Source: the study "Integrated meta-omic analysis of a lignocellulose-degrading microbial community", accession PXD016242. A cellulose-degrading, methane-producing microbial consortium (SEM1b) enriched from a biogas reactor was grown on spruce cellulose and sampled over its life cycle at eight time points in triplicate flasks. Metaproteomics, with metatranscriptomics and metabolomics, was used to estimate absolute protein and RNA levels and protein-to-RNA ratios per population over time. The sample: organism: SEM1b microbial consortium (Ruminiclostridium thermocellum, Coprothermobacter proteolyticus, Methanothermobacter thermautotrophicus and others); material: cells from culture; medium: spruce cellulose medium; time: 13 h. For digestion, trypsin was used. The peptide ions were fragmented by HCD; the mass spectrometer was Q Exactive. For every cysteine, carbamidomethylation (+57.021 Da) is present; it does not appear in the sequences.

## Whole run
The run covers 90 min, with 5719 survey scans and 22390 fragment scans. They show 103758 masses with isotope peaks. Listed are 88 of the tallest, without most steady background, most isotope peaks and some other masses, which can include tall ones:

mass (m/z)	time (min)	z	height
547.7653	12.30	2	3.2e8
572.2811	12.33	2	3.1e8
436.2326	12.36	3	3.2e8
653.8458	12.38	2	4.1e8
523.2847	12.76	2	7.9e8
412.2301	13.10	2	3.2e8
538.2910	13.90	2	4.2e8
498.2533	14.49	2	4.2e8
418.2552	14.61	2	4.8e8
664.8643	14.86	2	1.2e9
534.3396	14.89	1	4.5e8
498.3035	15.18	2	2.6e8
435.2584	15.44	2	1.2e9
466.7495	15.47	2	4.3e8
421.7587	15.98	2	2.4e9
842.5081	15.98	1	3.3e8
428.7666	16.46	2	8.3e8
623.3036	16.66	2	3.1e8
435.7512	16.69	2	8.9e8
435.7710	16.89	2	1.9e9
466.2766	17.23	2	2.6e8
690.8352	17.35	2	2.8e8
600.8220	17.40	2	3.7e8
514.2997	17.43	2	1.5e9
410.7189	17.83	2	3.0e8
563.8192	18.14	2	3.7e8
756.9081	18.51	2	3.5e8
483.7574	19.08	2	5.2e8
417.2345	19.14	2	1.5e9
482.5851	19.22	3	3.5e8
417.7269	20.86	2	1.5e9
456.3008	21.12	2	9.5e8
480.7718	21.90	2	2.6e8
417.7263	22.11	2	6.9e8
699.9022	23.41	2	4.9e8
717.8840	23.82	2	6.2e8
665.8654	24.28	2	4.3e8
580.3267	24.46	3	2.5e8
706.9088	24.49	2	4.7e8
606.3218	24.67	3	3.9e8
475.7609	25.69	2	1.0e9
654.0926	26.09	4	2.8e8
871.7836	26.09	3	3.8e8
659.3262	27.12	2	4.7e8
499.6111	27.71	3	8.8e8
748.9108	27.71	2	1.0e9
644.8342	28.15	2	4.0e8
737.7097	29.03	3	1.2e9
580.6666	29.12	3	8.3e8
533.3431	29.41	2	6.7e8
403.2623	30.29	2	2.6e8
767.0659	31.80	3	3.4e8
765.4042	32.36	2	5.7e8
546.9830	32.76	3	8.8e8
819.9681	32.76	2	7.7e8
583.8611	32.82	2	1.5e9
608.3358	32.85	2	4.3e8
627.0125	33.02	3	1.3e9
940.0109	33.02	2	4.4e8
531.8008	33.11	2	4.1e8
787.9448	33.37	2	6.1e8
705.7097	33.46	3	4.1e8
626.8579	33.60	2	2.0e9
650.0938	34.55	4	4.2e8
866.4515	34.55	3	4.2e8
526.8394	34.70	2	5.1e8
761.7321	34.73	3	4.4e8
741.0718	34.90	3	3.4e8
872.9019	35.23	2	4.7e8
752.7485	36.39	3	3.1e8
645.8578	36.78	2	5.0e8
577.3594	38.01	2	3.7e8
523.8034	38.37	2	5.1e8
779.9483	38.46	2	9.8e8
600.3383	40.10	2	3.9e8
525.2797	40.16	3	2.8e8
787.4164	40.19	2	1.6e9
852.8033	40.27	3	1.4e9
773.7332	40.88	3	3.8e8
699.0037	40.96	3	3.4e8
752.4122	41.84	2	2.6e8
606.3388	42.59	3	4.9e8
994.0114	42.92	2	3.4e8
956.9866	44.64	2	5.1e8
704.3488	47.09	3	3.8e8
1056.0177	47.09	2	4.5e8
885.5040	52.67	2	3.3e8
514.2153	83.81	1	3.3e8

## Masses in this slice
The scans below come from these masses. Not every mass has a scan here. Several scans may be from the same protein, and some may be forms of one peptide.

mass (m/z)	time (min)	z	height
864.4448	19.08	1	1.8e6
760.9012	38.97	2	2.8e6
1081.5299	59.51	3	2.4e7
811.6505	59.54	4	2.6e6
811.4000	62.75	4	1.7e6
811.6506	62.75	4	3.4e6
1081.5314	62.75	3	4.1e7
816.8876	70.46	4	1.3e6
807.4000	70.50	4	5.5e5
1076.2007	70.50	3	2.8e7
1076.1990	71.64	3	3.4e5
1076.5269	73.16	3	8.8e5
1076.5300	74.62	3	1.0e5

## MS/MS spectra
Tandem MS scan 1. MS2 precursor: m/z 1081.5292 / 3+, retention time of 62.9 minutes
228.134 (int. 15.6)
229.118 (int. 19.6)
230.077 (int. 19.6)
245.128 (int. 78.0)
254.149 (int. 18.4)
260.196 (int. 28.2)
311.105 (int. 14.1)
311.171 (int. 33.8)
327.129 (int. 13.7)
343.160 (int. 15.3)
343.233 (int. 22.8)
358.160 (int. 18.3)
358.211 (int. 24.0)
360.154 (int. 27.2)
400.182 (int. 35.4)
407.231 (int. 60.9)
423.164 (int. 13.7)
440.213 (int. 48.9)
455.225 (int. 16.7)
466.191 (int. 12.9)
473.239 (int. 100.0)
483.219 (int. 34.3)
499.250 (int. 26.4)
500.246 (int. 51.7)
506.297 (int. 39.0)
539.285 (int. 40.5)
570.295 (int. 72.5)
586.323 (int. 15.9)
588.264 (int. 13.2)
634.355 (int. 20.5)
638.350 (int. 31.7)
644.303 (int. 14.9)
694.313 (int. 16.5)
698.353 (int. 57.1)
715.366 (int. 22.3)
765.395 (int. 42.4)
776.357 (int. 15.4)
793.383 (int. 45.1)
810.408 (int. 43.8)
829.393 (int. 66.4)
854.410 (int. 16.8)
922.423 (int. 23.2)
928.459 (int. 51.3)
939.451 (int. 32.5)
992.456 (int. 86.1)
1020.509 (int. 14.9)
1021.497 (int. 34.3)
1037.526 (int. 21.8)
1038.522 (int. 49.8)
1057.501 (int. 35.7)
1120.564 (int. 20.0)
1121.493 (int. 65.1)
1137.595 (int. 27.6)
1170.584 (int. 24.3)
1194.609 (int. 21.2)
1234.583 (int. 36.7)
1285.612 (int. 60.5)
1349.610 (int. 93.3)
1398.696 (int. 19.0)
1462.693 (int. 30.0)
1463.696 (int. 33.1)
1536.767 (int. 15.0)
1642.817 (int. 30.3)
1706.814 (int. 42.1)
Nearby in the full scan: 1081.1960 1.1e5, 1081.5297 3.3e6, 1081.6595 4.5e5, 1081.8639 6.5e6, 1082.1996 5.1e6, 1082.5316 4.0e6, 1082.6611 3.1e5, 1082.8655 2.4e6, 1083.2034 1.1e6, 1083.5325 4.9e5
Peak labels: int. LN = 228.134, int. VE = 229.118, int. ND = 230.077, int. PF = 245.128, b3-H2O = 254.149, y2 = 260.196, int. YM(ox) = 311.105, int. PNV = 311.171, int. NDP = 327.129, int. NVE = 343.160, y3-CH4SO = 343.233, int. DLE = 358.160, int. PFI = 358.211, int. DPF = 360.154, int. GIND = 400.182, y3 = 407.231, int. PNVE = 440.213, int. DPFI = 473.239, b5-NH3 = 483.219, b5 = 500.246, y4-CH4SO = 506.297, int. PNVEV = 539.285, y4 = 570.295, int. PFIDL = 586.323, y5-CH4SO = 634.355, int. PNVEVV = 638.350, b7-NH3 = 694.313, y5 = 698.353, int. PFIDLE = 715.366, y6-CH4SO = 765.395, b8-NH3 = 793.383, b8 = 810.408, y6 = 829.393, b9-NH3 = 922.423, y7-CH4SO = 928.459, b9 = 939.451, y7 = 992.456, b10-H2O = 1020.509, b10-NH3 = 1021.497, b10 = 1038.522, y8-CH4SO = 1057.501, b11-NH3 = 1120.564, y8 = 1121.493, b11 = 1137.595, y9-CH4SO = 1170.584, b12 = 1194.609, y9 = 1234.583, y10-CH4SO = 1285.612, y10 = 1349.610, y11-CH4SO = 1398.696, y11 = 1462.693, y11 iso1 = 1463.696, b15 = 1536.767, y13-CH4SO = 1642.817, y13 = 1706.814
ID: ASLNNPNVEVVGINDPFIDLEYMQYM(ox)LK
Certainty: firm
Source protein: Glyceraldehyde-3-phosphate dehydrogenase (Cthe_0137, A3DBP9, Acetivibrio thermocellus)

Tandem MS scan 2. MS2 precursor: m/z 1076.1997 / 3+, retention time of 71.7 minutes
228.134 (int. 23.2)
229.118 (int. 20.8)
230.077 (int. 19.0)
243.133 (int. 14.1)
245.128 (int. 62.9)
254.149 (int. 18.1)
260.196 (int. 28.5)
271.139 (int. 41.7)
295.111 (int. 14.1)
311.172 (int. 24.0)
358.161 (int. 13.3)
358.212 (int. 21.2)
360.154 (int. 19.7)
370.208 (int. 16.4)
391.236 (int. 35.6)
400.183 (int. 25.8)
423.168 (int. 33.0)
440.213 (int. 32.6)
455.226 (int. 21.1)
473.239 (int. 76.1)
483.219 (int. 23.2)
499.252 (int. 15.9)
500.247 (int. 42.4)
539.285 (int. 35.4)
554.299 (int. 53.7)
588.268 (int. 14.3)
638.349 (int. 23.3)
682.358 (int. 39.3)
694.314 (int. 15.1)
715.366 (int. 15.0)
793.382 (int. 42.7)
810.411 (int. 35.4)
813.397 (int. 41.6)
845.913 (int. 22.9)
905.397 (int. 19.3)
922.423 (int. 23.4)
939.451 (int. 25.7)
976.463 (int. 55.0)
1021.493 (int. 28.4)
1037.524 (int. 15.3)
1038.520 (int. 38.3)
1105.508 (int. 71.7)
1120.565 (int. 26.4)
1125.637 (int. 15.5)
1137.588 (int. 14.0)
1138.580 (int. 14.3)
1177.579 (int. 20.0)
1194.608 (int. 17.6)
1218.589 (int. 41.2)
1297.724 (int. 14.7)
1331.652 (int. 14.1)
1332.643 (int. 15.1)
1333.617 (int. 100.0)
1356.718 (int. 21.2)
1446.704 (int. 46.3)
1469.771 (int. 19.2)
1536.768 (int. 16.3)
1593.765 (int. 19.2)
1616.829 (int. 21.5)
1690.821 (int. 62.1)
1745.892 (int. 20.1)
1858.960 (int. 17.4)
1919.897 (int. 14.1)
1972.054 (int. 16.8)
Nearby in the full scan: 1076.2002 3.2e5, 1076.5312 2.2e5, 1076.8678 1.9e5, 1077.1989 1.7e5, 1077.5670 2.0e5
Compared with scan 1, this peptide measures about 15.99 Da lighter. The peaks in common include scan 1's b5, b8, b9, b10, b11, b12, b15 and y2. Moved by the same mass: scan 1's y3 to 391.236, y4 to 554.299, y5 to 682.358, y6 to 813.397, y7 to 976.463.
Peak labels: int. LN = 228.134, int. VE = 229.118, int. ND = 230.077, int. LE = 243.133, int. PF = 245.128, b3-H2O = 254.149, y2 = 260.196, int. YM = 295.111, int. PNV = 311.172, int. DLE = 358.161, int. PFI = 358.212, int. DPF = 360.154, y3 = 391.236, int. GIND = 400.183, int. YMQ = 423.168, int. PNVE = 440.213, int. DPFI = 473.239, b5-NH3 = 483.219, b5 = 500.247, int. PNVEV = 539.285, y4 = 554.299, int. PNVEVV = 638.349, y5 = 682.358, b7-NH3 = 694.314, int. PFIDLE = 715.366, b8-NH3 = 793.382, b8 = 810.411, y6 = 813.397, y13++ = 845.913, b9-NH3 = 922.423, b9 = 939.451, y7 = 976.463, b10-NH3 = 1021.493, b10 = 1038.520, y8 = 1105.508, b11-NH3 = 1120.565, b11 = 1137.588, b12-NH3 = 1177.579, b12 = 1194.608, y9 = 1218.589, y10 = 1333.617, y11 = 1446.704, b15 = 1536.768, y12 = 1593.765, y13 = 1690.821, y15 = 1919.897
ID: ASLNNPNVEVVGINDPFIDLEYMQYMLK
Certainty: firm
Source protein: Glyceraldehyde-3-phosphate dehydrogenase (Cthe_0137, A3DBP9, Acetivibrio thermocellus)

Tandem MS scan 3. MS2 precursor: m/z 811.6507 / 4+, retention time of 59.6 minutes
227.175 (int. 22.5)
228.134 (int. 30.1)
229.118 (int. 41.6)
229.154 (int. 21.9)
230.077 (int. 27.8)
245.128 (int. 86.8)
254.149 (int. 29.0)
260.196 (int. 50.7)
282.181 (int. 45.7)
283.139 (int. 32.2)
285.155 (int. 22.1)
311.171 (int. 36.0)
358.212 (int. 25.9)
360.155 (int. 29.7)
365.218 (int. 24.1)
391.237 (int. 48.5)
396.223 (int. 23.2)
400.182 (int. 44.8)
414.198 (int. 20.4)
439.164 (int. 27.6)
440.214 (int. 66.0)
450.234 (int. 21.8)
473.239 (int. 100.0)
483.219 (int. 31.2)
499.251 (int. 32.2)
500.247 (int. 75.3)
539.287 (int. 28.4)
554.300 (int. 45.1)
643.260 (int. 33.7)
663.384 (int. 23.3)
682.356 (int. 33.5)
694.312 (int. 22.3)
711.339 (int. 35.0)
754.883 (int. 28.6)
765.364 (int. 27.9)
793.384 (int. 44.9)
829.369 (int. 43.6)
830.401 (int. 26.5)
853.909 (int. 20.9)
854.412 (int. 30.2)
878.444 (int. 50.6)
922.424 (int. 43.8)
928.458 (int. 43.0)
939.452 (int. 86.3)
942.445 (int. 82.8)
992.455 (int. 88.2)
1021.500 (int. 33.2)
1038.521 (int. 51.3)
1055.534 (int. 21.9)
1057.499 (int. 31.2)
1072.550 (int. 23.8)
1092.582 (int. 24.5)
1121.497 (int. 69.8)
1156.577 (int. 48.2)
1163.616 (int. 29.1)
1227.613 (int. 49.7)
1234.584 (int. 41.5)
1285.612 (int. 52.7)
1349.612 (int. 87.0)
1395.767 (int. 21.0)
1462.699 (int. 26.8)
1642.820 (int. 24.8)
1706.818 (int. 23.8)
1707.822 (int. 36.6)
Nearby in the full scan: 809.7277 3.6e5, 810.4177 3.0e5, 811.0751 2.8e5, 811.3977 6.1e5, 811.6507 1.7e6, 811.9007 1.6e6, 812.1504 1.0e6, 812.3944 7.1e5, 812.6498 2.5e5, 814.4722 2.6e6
Peak labels: b3-H2O = 254.149, y2 = 260.196, int. GIN = 285.155, int. PNV = 311.171, int. PFI = 358.212, int. DPF = 360.155, y3 = 391.237, int. GIND = 400.182, int. YM(ox)Q = 439.164, int. PNVE = 440.214, int. DPFI = 473.239, b5-NH3 = 483.219, b5 = 500.247, y4 = 554.300, y5 = 682.356, b7-NH3 = 694.312, b7 = 711.339, b8-NH3 = 793.384, y13++ = 853.909, y13++ iso1 = 854.412, b9-NH3 = 922.424, y7-CH4SO = 928.458, b9 = 939.452, y7 = 992.455, b10-NH3 = 1021.500, b10 = 1038.521, y8-CH4SO = 1057.499, y8 = 1121.497, y9 = 1234.584, y10-CH4SO = 1285.612, y10 = 1349.612, y11 = 1462.699, y13-CH4SO = 1642.820, y13 = 1706.818, y13 iso1 = 1707.822
ID: ASLNNPNVEVVGINDPFIDLEYM(ox)QYMLK with an M+1 precursor
Certainty: good
Source protein: Glyceraldehyde-3-phosphate dehydrogenase (Cthe_0137, A3DBP9, Acetivibrio thermocellus)

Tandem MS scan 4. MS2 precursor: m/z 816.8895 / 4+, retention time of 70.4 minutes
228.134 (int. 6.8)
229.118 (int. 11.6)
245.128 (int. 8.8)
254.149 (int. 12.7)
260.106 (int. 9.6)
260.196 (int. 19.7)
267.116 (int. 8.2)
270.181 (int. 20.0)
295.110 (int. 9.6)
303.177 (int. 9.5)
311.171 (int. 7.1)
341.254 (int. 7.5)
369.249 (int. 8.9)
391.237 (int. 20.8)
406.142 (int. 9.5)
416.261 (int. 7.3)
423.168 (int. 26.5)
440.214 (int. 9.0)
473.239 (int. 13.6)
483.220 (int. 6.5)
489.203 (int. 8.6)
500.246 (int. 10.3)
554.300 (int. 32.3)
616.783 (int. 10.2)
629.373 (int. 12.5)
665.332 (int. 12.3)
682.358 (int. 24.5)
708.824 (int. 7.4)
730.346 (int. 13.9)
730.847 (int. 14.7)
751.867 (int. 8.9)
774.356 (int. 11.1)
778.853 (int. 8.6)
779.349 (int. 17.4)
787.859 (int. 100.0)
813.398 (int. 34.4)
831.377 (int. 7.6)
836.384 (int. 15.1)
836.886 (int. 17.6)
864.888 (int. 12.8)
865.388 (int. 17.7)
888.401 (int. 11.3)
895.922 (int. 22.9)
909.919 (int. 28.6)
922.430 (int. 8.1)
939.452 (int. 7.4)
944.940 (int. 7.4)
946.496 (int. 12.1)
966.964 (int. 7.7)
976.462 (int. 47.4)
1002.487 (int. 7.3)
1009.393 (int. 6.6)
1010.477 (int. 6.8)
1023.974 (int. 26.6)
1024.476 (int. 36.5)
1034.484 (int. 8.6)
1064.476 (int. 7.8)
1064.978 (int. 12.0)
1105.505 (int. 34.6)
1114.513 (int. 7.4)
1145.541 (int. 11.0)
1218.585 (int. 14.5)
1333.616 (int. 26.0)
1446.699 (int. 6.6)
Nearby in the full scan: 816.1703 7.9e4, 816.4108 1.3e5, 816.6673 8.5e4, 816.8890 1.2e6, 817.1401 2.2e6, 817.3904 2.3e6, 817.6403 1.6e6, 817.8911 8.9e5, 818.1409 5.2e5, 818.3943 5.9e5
Peak labels: b3-H2O = 254.149, y2 = 260.196, int. VGI = 270.181, int. PNV = 311.171, int. VVGI = 369.249, y3 = 391.237, int. YMQ = 423.168, int. PNVE = 440.214, b5-NH3 = 483.220, b5 = 500.246, y4 = 554.300, y5-NH3 = 665.332, y5 = 682.358, y6 = 813.398, b9 = 939.452, y7 = 976.462, y8 = 1105.505, y9 = 1218.585
ID: ASLNNPNVEVVGINDP(ox)FIDLEYMQYMLK and a sodium ion in place of a proton (+21.982 Da), position not fixed by the fragments
Certainty: tentative
Source protein: Glyceraldehyde-3-phosphate dehydrogenase (Cthe_0137, A3DBP9, Acetivibrio thermocellus), if the peptide is right

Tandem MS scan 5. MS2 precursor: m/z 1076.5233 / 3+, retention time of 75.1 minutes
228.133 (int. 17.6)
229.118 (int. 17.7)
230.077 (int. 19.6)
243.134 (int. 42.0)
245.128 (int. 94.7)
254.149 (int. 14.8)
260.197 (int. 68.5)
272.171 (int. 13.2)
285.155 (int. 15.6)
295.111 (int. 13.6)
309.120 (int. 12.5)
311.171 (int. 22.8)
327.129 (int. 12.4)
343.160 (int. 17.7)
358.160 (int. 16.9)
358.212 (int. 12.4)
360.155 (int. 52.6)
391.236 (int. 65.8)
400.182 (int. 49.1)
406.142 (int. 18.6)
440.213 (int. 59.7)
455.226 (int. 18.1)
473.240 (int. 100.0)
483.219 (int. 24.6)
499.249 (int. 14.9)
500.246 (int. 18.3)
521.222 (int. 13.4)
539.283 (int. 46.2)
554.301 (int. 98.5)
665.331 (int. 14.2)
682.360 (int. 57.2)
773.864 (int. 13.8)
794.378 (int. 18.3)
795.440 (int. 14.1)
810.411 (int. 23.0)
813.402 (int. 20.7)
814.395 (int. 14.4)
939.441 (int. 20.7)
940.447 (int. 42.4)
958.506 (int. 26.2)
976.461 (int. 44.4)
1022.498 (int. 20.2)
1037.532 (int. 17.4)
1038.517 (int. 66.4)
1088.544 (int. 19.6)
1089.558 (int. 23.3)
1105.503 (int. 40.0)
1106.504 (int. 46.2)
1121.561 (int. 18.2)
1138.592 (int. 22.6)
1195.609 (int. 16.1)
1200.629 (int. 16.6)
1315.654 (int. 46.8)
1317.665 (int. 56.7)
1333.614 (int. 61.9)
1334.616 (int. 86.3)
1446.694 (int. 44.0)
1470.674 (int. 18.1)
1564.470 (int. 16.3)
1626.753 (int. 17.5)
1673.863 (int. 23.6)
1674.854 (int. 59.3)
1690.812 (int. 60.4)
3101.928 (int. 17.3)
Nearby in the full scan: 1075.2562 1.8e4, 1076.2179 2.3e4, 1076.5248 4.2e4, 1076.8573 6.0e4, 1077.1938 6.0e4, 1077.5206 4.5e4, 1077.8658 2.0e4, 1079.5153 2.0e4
Compared with scan 2, this peptide measures about 0.97 Da heavier. The peaks in common include scan 2's y4, y5, y6, y7, y8, y10, y11 and y13.
Peak labels: b3-H2O = 254.149, y2 = 260.197, int. PNV = 311.171, int. NVE = 343.160, int. DLE = 358.160, int. PFI = 358.212, int. DPF = 360.155, y3 = 391.236, int. PNVE = 440.213, int. DPFI = 473.240, b5-NH3 = 483.219, b5 = 500.246, int. DLEY = 521.222, int. PNVEV = 539.283, y4 = 554.301, y5-NH3 = 665.331, y5 = 682.360, b8 = 810.411, y6 = 813.402, b9 = 939.441, y7 = 976.461, b10 = 1038.517, y8 = 1105.503, y8 iso1 = 1106.504, y10 = 1333.614, y10 iso1 = 1334.616, y11 = 1446.694, y13 = 1690.812
ID: ASLNNPNVEVVGIN(deam)DPFIDLEYMQYMLK
Certainty: tentative
Also possible: ASLNNPNVEVVGINDPFIDLEYMQYMLK with an M+1 precursor [speculative]
Source protein: Glyceraldehyde-3-phosphate dehydrogenase (Cthe_0137, A3DBP9, Acetivibrio thermocellus), if the peptide is right

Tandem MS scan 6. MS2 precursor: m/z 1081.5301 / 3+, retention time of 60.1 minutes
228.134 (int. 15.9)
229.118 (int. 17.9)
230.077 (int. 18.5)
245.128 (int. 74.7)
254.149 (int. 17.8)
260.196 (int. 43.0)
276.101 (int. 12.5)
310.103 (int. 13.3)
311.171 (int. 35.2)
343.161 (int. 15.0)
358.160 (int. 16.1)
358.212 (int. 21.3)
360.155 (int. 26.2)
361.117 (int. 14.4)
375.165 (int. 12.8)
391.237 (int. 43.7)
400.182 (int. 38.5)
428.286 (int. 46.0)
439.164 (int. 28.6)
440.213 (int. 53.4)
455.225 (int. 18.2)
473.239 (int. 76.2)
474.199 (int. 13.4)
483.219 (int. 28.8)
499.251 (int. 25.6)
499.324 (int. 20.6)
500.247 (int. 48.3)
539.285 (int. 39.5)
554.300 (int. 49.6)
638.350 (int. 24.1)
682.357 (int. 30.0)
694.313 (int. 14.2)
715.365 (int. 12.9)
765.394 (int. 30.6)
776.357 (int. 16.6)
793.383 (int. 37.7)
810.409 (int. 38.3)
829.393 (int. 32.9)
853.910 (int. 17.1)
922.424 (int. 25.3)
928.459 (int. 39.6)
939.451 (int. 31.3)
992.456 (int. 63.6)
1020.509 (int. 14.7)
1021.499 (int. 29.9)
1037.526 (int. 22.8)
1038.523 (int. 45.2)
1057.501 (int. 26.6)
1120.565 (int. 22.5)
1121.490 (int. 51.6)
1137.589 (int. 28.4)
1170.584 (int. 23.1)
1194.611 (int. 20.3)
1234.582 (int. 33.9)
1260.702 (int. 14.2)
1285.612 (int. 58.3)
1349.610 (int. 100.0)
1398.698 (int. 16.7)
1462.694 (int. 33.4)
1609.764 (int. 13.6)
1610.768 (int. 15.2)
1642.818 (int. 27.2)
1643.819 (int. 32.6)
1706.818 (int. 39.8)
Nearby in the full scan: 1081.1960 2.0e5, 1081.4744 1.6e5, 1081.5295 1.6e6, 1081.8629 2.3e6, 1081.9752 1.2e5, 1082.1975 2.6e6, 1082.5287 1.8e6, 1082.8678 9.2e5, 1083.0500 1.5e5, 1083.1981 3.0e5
The same precursor as scan 1, but 3 min earlier. A modification may sit on another residue here, which would move the fragments between the two sites. The peaks in common include that scan's y2, y6, y7, y8, y9, y10, y11 and y13.
Peak labels: int. LN = 228.134, int. VE = 229.118, int. ND = 230.077, int. PF = 245.128, b3-H2O = 254.149, y2 = 260.196, int. M(ox)Q = 276.101, int. PNV = 311.171, int. NVE = 343.161, int. DLE = 358.160, int. PFI = 358.212, int. DPF = 360.155, y3 = 391.237, int. GIND = 400.182, int. YM(ox)Q = 439.164, int. PNVE = 440.213, int. DPFI = 473.239, int. NDPF = 474.199, b5-NH3 = 483.219, b5 = 500.247, int. PNVEV = 539.285, y4 = 554.300, int. PNVEVV = 638.350, y5 = 682.357, b7-NH3 = 694.313, int. PFIDLE = 715.365, y6-CH4SO = 765.394, b8-NH3 = 793.383, b8 = 810.409, y6 = 829.393, y13++ = 853.910, b9-NH3 = 922.424, y7-CH4SO = 928.459, b9 = 939.451, y7 = 992.456, b10-H2O = 1020.509, b10-NH3 = 1021.499, b10 = 1038.523, y8-CH4SO = 1057.501, b11-NH3 = 1120.565, y8 = 1121.490, b11 = 1137.589, y9-CH4SO = 1170.584, b12 = 1194.611, y9 = 1234.582, y10-CH4SO = 1285.612, y10 = 1349.610, y11-CH4SO = 1398.698, y11 = 1462.694, y12 = 1609.764, y12 iso1 = 1610.768, y13-CH4SO = 1642.818, y13-CH4SO iso1 = 1643.819, y13 = 1706.818
ID: ASLNNPNVEVVGINDPFIDLEYM(ox)QYMLK
Certainty: firm
Source protein: Glyceraldehyde-3-phosphate dehydrogenase (Cthe_0137, A3DBP9, Acetivibrio thermocellus)

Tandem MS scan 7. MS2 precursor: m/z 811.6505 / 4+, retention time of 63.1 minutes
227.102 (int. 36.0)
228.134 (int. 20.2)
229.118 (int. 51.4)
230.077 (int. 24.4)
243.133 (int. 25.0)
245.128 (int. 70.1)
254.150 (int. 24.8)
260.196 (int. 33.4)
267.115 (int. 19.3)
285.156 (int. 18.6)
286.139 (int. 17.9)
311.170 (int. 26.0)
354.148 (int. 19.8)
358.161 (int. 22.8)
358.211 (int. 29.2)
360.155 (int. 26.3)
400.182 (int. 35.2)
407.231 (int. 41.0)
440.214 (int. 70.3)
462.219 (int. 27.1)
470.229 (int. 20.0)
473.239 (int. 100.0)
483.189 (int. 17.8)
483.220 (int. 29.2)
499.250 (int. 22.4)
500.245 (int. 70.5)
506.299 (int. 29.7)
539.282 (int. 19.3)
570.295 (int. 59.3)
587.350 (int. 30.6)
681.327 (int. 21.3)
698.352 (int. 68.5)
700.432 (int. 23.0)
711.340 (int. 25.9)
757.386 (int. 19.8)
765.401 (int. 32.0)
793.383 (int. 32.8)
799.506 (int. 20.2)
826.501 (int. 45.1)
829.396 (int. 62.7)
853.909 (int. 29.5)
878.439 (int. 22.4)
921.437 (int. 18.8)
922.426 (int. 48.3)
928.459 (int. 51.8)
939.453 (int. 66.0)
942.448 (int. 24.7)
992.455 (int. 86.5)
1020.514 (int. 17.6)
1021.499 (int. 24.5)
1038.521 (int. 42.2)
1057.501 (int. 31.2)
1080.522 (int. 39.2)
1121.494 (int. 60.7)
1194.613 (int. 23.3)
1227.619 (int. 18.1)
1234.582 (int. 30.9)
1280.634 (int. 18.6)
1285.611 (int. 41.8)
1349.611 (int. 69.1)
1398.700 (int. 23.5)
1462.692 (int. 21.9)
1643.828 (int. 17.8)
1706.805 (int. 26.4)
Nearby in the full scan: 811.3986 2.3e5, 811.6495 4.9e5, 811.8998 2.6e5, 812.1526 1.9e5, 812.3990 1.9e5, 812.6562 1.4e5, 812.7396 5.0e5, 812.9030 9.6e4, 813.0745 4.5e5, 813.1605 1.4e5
Peak labels: int. LN = 228.134, int. VE = 229.118, int. ND = 230.077, int. LE = 243.133, int. PF = 245.128, b3-H2O = 254.150, y2 = 260.196, int. GIN = 285.156, int. PNV = 311.170, int. DLE = 358.161, int. PFI = 358.211, int. DPF = 360.155, int. GIND = 400.182, y3 = 407.231, int. PNVE = 440.214, int. DPFI = 473.239, b5-NH3 = 483.220, b5 = 500.245, y4-CH4SO = 506.299, int. PNVEV = 539.282, y4 = 570.295, y5-NH3 = 681.327, y5 = 698.352, b7 = 711.340, b8-NH3 = 793.383, y6 = 829.396, y13++ = 853.909, b9-H2O = 921.437, b9-NH3 = 922.426, y7-CH4SO = 928.459, b9 = 939.453, y7 = 992.455, b10-H2O = 1020.514, b10-NH3 = 1021.499, b10 = 1038.521, y8-CH4SO = 1057.501, y8 = 1121.494, b12 = 1194.613, y9 = 1234.582, y10-CH4SO = 1285.611, y10 = 1349.611, y11-CH4SO = 1398.700, y11 = 1462.692, y13 = 1706.805
ID: ASLNNPNVEVVGINDPFIDLEYMQYM(ox)LK with an M+1 precursor
Certainty: good
Source protein: Glyceraldehyde-3-phosphate dehydrogenase (Cthe_0137, A3DBP9, Acetivibrio thermocellus)

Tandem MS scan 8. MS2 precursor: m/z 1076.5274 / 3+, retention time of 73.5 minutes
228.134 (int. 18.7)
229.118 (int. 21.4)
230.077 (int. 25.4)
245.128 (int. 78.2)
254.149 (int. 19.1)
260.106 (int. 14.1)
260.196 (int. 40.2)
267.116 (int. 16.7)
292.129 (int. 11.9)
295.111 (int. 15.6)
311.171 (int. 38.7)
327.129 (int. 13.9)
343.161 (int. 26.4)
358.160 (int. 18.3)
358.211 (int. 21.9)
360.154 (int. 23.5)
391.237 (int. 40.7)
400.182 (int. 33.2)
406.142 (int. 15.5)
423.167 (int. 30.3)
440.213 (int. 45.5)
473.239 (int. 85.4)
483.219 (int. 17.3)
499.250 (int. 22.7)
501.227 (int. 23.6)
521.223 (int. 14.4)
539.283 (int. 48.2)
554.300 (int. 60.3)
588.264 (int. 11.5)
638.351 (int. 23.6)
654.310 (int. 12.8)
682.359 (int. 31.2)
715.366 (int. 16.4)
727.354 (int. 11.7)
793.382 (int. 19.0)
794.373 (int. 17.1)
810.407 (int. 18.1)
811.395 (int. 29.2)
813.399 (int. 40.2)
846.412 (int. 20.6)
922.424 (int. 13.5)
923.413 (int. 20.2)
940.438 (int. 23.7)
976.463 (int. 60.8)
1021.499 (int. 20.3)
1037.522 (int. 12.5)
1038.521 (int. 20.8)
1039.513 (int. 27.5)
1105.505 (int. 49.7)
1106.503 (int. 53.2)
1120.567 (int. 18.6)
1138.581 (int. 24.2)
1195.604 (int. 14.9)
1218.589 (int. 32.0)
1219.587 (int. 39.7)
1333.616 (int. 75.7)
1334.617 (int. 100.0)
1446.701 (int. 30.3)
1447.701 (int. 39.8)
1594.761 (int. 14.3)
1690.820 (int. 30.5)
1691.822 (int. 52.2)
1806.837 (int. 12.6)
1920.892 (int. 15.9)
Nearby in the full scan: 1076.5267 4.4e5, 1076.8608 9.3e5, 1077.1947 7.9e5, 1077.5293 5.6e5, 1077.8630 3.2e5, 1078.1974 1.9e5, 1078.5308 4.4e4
Against scan 2, the neutral mass is about 0.98 Da heavier. Recurring here: scan 2's y5, y6, y7, y8, y9, y10, y11 and y13. Shifted by that mass: scan 2's b5 to 501.227, b8 to 811.395, b9 to 940.438, b10 to 1039.513, b11 to 1138.581.
Peak labels: int. LN = 228.134, int. VE = 229.118, int. NN(deam) = 230.077, int. PF = 245.128, b3-H2O = 254.149, int. MQ = 260.106, y2 = 260.196, int. YM-CO = 267.116, int. QY = 292.129, int. YM = 295.111, int. PNV = 311.171, int. NN(deam)P = 327.129, int. LNN(deam) = 343.161, int. DLE = 358.160, int. PFI = 358.211, int. DPF = 360.154, y3 = 391.237, int. GIND = 400.182, int. YMQ = 423.167, int. LNN(deam)P = 440.213, int. DPFI = 473.239, b5-H2O = 483.219, b5 = 501.227, int. DLEY = 521.223, int. PNVEV = 539.283, y4 = 554.300, int. PNVEVV = 638.351, y5 = 682.359, int. PFIDLE = 715.366, b8-H2O = 793.382, b8-NH3 = 794.373, b8 = 811.395, y6 = 813.399, b9-H2O = 922.424, b9-NH3 = 923.413, b9 = 940.438, y7 = 976.463, b10-H2O = 1021.499, b10 = 1039.513, y8 = 1105.505, y8 iso1 = 1106.503, b11-H2O = 1120.567, b11 = 1138.581, b12 = 1195.604, y9 = 1218.589, y9 iso1 = 1219.587, y10 = 1333.616, y10 iso1 = 1334.617, y11 = 1446.701, y11 iso1 = 1447.701, y13 = 1690.820, y13 iso1 = 1691.822
ID: ASLNN(deam)PNVEVVGINDPFIDLEYMQYMLK
Certainty: tentative
Also possible: ASLN(deam)NPNVEVVGINDPFIDLEYMQYMLK [tentative]
Source protein: Glyceraldehyde-3-phosphate dehydrogenase (Cthe_0137, A3DBP9, Acetivibrio thermocellus)

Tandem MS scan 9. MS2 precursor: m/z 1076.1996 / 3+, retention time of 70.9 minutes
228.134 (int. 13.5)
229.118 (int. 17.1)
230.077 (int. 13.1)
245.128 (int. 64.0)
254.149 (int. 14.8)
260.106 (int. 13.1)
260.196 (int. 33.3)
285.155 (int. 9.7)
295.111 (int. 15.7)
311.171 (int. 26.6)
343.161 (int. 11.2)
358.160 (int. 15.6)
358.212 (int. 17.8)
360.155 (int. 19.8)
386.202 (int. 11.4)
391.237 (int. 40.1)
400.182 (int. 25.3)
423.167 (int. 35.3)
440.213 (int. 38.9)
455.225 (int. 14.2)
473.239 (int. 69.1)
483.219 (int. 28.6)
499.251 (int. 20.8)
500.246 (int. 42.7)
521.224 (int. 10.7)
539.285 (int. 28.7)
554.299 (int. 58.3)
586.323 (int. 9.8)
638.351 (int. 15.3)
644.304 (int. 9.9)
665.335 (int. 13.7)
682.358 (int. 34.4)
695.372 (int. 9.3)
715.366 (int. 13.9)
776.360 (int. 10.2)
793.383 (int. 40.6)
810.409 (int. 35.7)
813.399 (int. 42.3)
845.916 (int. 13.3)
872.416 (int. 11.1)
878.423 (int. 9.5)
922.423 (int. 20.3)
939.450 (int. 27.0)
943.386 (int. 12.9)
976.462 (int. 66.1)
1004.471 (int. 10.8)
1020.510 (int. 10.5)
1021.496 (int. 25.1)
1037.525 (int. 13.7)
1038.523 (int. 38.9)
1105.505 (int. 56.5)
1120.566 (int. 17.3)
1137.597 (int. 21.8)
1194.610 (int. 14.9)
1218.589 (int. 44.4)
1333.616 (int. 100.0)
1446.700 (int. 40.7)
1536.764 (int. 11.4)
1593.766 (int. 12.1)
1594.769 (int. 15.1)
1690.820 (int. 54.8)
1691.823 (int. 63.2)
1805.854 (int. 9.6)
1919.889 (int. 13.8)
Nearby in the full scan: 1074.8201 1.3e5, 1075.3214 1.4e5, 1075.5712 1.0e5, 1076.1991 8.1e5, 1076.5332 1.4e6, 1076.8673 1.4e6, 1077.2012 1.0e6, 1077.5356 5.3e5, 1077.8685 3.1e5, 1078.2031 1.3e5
Same precursor as scan 2. The peaks in common include scan 2's y8, y9, y10, y11, y12, y13, y13++ and y15.
Peak labels: int. LN = 228.134, int. VE = 229.118, int. ND = 230.077, int. PF = 245.128, b3-H2O = 254.149, int. MQ = 260.106, y2 = 260.196, int. GIN = 285.155, int. YM = 295.111, int. PNV = 311.171, int. NVE = 343.161, int. DLE = 358.160, int. PFI = 358.212, int. DPF = 360.155, b4 = 386.202, y3 = 391.237, int. GIND = 400.182, int. YMQ = 423.167, int. PNVE = 440.213, int. DPFI = 473.239, b5-NH3 = 483.219, b5 = 500.246, int. DLEY = 521.224, int. PNVEV = 539.285, y4 = 554.299, int. PFIDL = 586.323, int. PNVEVV = 638.351, y5-NH3 = 665.335, y5 = 682.358, int. PFIDLE = 715.366, b8-NH3 = 793.383, b8 = 810.409, y6 = 813.399, y13++ = 845.916, b9-NH3 = 922.423, b9 = 939.450, y7 = 976.462, b10-H2O = 1020.510, b10-NH3 = 1021.496, b10 = 1038.523, y8 = 1105.505, b11-NH3 = 1120.566, b11 = 1137.597, b12 = 1194.610, y9 = 1218.589, y10 = 1333.616, y11 = 1446.700, b15 = 1536.764, y12 = 1593.766, y12 iso1 = 1594.769, y13 = 1690.820, y13 iso1 = 1691.823, y14 = 1805.854, y15 = 1919.889
ID: ASLNNPNVEVVGINDPFIDLEYMQYMLK
Certainty: firm
Source protein: Glyceraldehyde-3-phosphate dehydrogenase (Cthe_0137, A3DBP9, Acetivibrio thermocellus)

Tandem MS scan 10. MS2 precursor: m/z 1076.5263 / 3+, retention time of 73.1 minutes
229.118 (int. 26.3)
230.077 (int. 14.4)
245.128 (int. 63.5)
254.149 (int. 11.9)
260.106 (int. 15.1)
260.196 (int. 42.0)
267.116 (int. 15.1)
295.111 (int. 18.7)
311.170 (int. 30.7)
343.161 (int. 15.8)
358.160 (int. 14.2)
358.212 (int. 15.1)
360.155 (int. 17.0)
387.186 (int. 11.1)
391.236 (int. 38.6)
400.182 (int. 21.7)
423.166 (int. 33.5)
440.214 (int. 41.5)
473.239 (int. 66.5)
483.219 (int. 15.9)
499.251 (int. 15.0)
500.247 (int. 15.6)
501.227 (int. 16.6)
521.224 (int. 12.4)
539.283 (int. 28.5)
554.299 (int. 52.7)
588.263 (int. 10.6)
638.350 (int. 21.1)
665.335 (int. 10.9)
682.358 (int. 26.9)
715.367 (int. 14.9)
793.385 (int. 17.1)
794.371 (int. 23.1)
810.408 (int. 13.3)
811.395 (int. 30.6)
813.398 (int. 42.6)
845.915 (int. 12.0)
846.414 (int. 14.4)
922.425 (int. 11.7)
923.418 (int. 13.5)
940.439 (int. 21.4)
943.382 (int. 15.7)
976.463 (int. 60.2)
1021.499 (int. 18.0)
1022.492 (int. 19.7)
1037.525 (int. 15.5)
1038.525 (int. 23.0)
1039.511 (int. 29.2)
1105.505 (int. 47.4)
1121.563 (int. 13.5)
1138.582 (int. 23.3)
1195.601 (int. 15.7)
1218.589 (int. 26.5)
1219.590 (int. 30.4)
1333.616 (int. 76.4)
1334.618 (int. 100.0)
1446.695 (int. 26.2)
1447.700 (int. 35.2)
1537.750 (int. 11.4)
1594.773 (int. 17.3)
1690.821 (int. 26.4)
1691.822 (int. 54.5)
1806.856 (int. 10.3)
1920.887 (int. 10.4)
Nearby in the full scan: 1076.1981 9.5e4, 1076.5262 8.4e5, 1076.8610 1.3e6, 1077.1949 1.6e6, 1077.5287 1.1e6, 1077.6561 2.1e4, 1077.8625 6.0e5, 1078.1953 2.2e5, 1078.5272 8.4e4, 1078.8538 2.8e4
Relative to scan 2, the neutral mass is about 0.98 Da heavier. Recurring here: scan 2's y6, y7, y8, y9, y10, y11, y13 and y13++. Shifted by that mass: scan 2's b5 to 501.227, b8 to 811.395, b9 to 940.439, b10 to 1039.511, b11 to 1138.582.
Peak labels: int. LN(deam) = 229.118, int. N(deam)N = 230.077, int. PF = 245.128, b3-H2O = 254.149, int. MQ = 260.106, y2 = 260.196, int. YM-CO = 267.116, int. YM = 295.111, int. PNV = 311.170, int. LN(deam)N = 343.161, int. DLE = 358.160, int. PFI = 358.212, int. DPF = 360.155, b4 = 387.186, y3 = 391.236, int. GIND = 400.182, int. YMQ = 423.166, int. LN(deam)NP = 440.214, a5 = 473.239, b5-H2O = 483.219, b5 = 501.227, int. DLEY = 521.224, int. PNVEV = 539.283, y4 = 554.299, int. PNVEVV = 638.350, y5-NH3 = 665.335, y5 = 682.358, int. PFIDLE = 715.367, b8-H2O = 793.385, b8-NH3 = 794.371, b8 = 811.395, y6 = 813.398, y13++ = 845.915, y13++ iso1 = 846.414, b9-H2O = 922.425, b9-NH3 = 923.418, b9 = 940.439, y7 = 976.463, b10-H2O = 1021.499, b10 = 1039.511, y8 = 1105.505, b11 = 1138.582, b12 = 1195.601, y9 = 1218.589, y9 iso1 = 1219.590, y10 = 1333.616, y10 iso1 = 1334.618, y11 = 1446.695, y11 iso1 = 1447.700, b15 = 1537.750, y13 = 1690.821
ID: ASLN(deam)NPNVEVVGINDPFIDLEYMQYMLK
Certainty: good
Also possible: ASLNNPN(deam)VEVVGINDPFIDLEYMQYMLK [speculative]
Source protein: Glyceraldehyde-3-phosphate dehydrogenase (Cthe_0137, A3DBP9, Acetivibrio thermocellus)

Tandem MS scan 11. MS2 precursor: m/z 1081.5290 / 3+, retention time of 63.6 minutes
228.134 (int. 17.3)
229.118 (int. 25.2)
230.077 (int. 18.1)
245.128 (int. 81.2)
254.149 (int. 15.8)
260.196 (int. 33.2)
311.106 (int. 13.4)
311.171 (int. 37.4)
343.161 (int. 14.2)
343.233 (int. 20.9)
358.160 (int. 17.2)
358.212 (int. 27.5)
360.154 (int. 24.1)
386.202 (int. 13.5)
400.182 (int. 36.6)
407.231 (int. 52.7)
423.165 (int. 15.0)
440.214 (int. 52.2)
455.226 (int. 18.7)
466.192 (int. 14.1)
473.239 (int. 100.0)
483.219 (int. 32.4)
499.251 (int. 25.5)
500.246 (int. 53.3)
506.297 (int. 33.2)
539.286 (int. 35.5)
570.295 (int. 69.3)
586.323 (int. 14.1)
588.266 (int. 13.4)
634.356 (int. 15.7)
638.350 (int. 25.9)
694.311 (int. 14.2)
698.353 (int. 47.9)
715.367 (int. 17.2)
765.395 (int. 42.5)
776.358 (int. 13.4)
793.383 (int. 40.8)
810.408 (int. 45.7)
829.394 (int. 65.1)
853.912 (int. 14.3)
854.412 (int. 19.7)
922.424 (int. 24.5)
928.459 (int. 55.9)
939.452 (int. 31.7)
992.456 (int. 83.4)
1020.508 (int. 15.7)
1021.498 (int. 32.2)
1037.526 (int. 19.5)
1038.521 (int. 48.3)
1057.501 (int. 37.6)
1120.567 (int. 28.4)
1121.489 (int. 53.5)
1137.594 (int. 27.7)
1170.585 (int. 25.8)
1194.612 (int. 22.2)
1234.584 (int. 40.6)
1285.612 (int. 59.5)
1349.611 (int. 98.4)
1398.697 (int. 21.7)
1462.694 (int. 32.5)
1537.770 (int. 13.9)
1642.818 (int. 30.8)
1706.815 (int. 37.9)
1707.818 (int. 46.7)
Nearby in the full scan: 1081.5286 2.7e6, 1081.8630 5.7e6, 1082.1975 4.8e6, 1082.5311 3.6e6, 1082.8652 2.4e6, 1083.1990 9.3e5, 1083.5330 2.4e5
The same precursor as scan 1. The peaks in common include scan 1's y4, y5, y6, y7, y9, y10, y11 and y13.
Peak labels: int. LN = 228.134, int. VE = 229.118, int. ND = 230.077, int. PF = 245.128, b3-H2O = 254.149, y2 = 260.196, int. YM(ox) = 311.106, int. PNV = 311.171, int. NVE = 343.161, y3-CH4SO = 343.233, int. DLE = 358.160, int. PFI = 358.212, int. DPF = 360.154, b4 = 386.202, int. GIND = 400.182, y3 = 407.231, int. PNVE = 440.214, int. DPFI = 473.239, b5-NH3 = 483.219, b5 = 500.246, y4-CH4SO = 506.297, int. PNVEV = 539.286, y4 = 570.295, int. PFIDL = 586.323, y5-CH4SO = 634.356, int. PNVEVV = 638.350, b7-NH3 = 694.311, y5 = 698.353, int. PFIDLE = 715.367, y6-CH4SO = 765.395, b8-NH3 = 793.383, b8 = 810.408, y6 = 829.394, y13++ = 853.912, y13++ iso1 = 854.412, b9-NH3 = 922.424, y7-CH4SO = 928.459, b9 = 939.452, y7 = 992.456, b10-H2O = 1020.508, b10-NH3 = 1021.498, b10 = 1038.521, y8-CH4SO = 1057.501, b11-NH3 = 1120.567, b11 = 1137.594, y9-CH4SO = 1170.585, b12 = 1194.612, y9 = 1234.584, y10-CH4SO = 1285.612, y10 = 1349.611, y11-CH4SO = 1398.697, y11 = 1462.694, y13-CH4SO = 1642.818, y13 = 1706.815, y13 iso1 = 1707.818
ID: ASLNNPNVEVVGINDPFIDLEYMQYM(ox)LK
Certainty: firm
Source protein: Glyceraldehyde-3-phosphate dehydrogenase (Cthe_0137, A3DBP9, Acetivibrio thermocellus)

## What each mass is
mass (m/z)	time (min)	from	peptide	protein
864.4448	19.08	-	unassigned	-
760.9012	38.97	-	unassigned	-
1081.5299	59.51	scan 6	ASLNNPNVEVVGINDPFIDLEYM(ox)QYMLK	Glyceraldehyde-3-phosphate dehydrogenase (A3DBP9)
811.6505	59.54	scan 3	ASLNNPNVEVVGINDPFIDLEYM(ox)QYMLK with an M+1 precursor	Glyceraldehyde-3-phosphate dehydrogenase (A3DBP9)
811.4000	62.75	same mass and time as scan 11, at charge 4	ASLNNPNVEVVGINDPFIDLEYMQYM(ox)LK	Glyceraldehyde-3-phosphate dehydrogenase (A3DBP9)
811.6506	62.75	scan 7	ASLNNPNVEVVGINDPFIDLEYMQYM(ox)LK with an M+1 precursor	Glyceraldehyde-3-phosphate dehydrogenase (A3DBP9)
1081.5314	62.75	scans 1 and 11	ASLNNPNVEVVGINDPFIDLEYMQYM(ox)LK	Glyceraldehyde-3-phosphate dehydrogenase (A3DBP9)
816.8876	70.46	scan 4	ASLNNPNVEVVGINDP(ox)FIDLEYMQYMLK with a sodium ion in place of a proton (+21.982 Da) (unlocalised) (only a guess)	Glyceraldehyde-3-phosphate dehydrogenase (A3DBP9), if the peptide is right
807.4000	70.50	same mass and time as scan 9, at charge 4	ASLNNPNVEVVGINDPFIDLEYMQYMLK	Glyceraldehyde-3-phosphate dehydrogenase (A3DBP9)
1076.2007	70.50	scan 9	ASLNNPNVEVVGINDPFIDLEYMQYMLK	Glyceraldehyde-3-phosphate dehydrogenase (A3DBP9)
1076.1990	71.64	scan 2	ASLNNPNVEVVGINDPFIDLEYMQYMLK	Glyceraldehyde-3-phosphate dehydrogenase (A3DBP9)
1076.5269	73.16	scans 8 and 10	ASLN(deam)NPNVEVVGINDPFIDLEYMQYMLK (site uncertain)	Glyceraldehyde-3-phosphate dehydrogenase (A3DBP9)
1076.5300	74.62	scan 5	ASLNNPNVEVVGIN(deam)DPFIDLEYMQYMLK (uncertain)	Glyceraldehyde-3-phosphate dehydrogenase (A3DBP9), if the peptide is right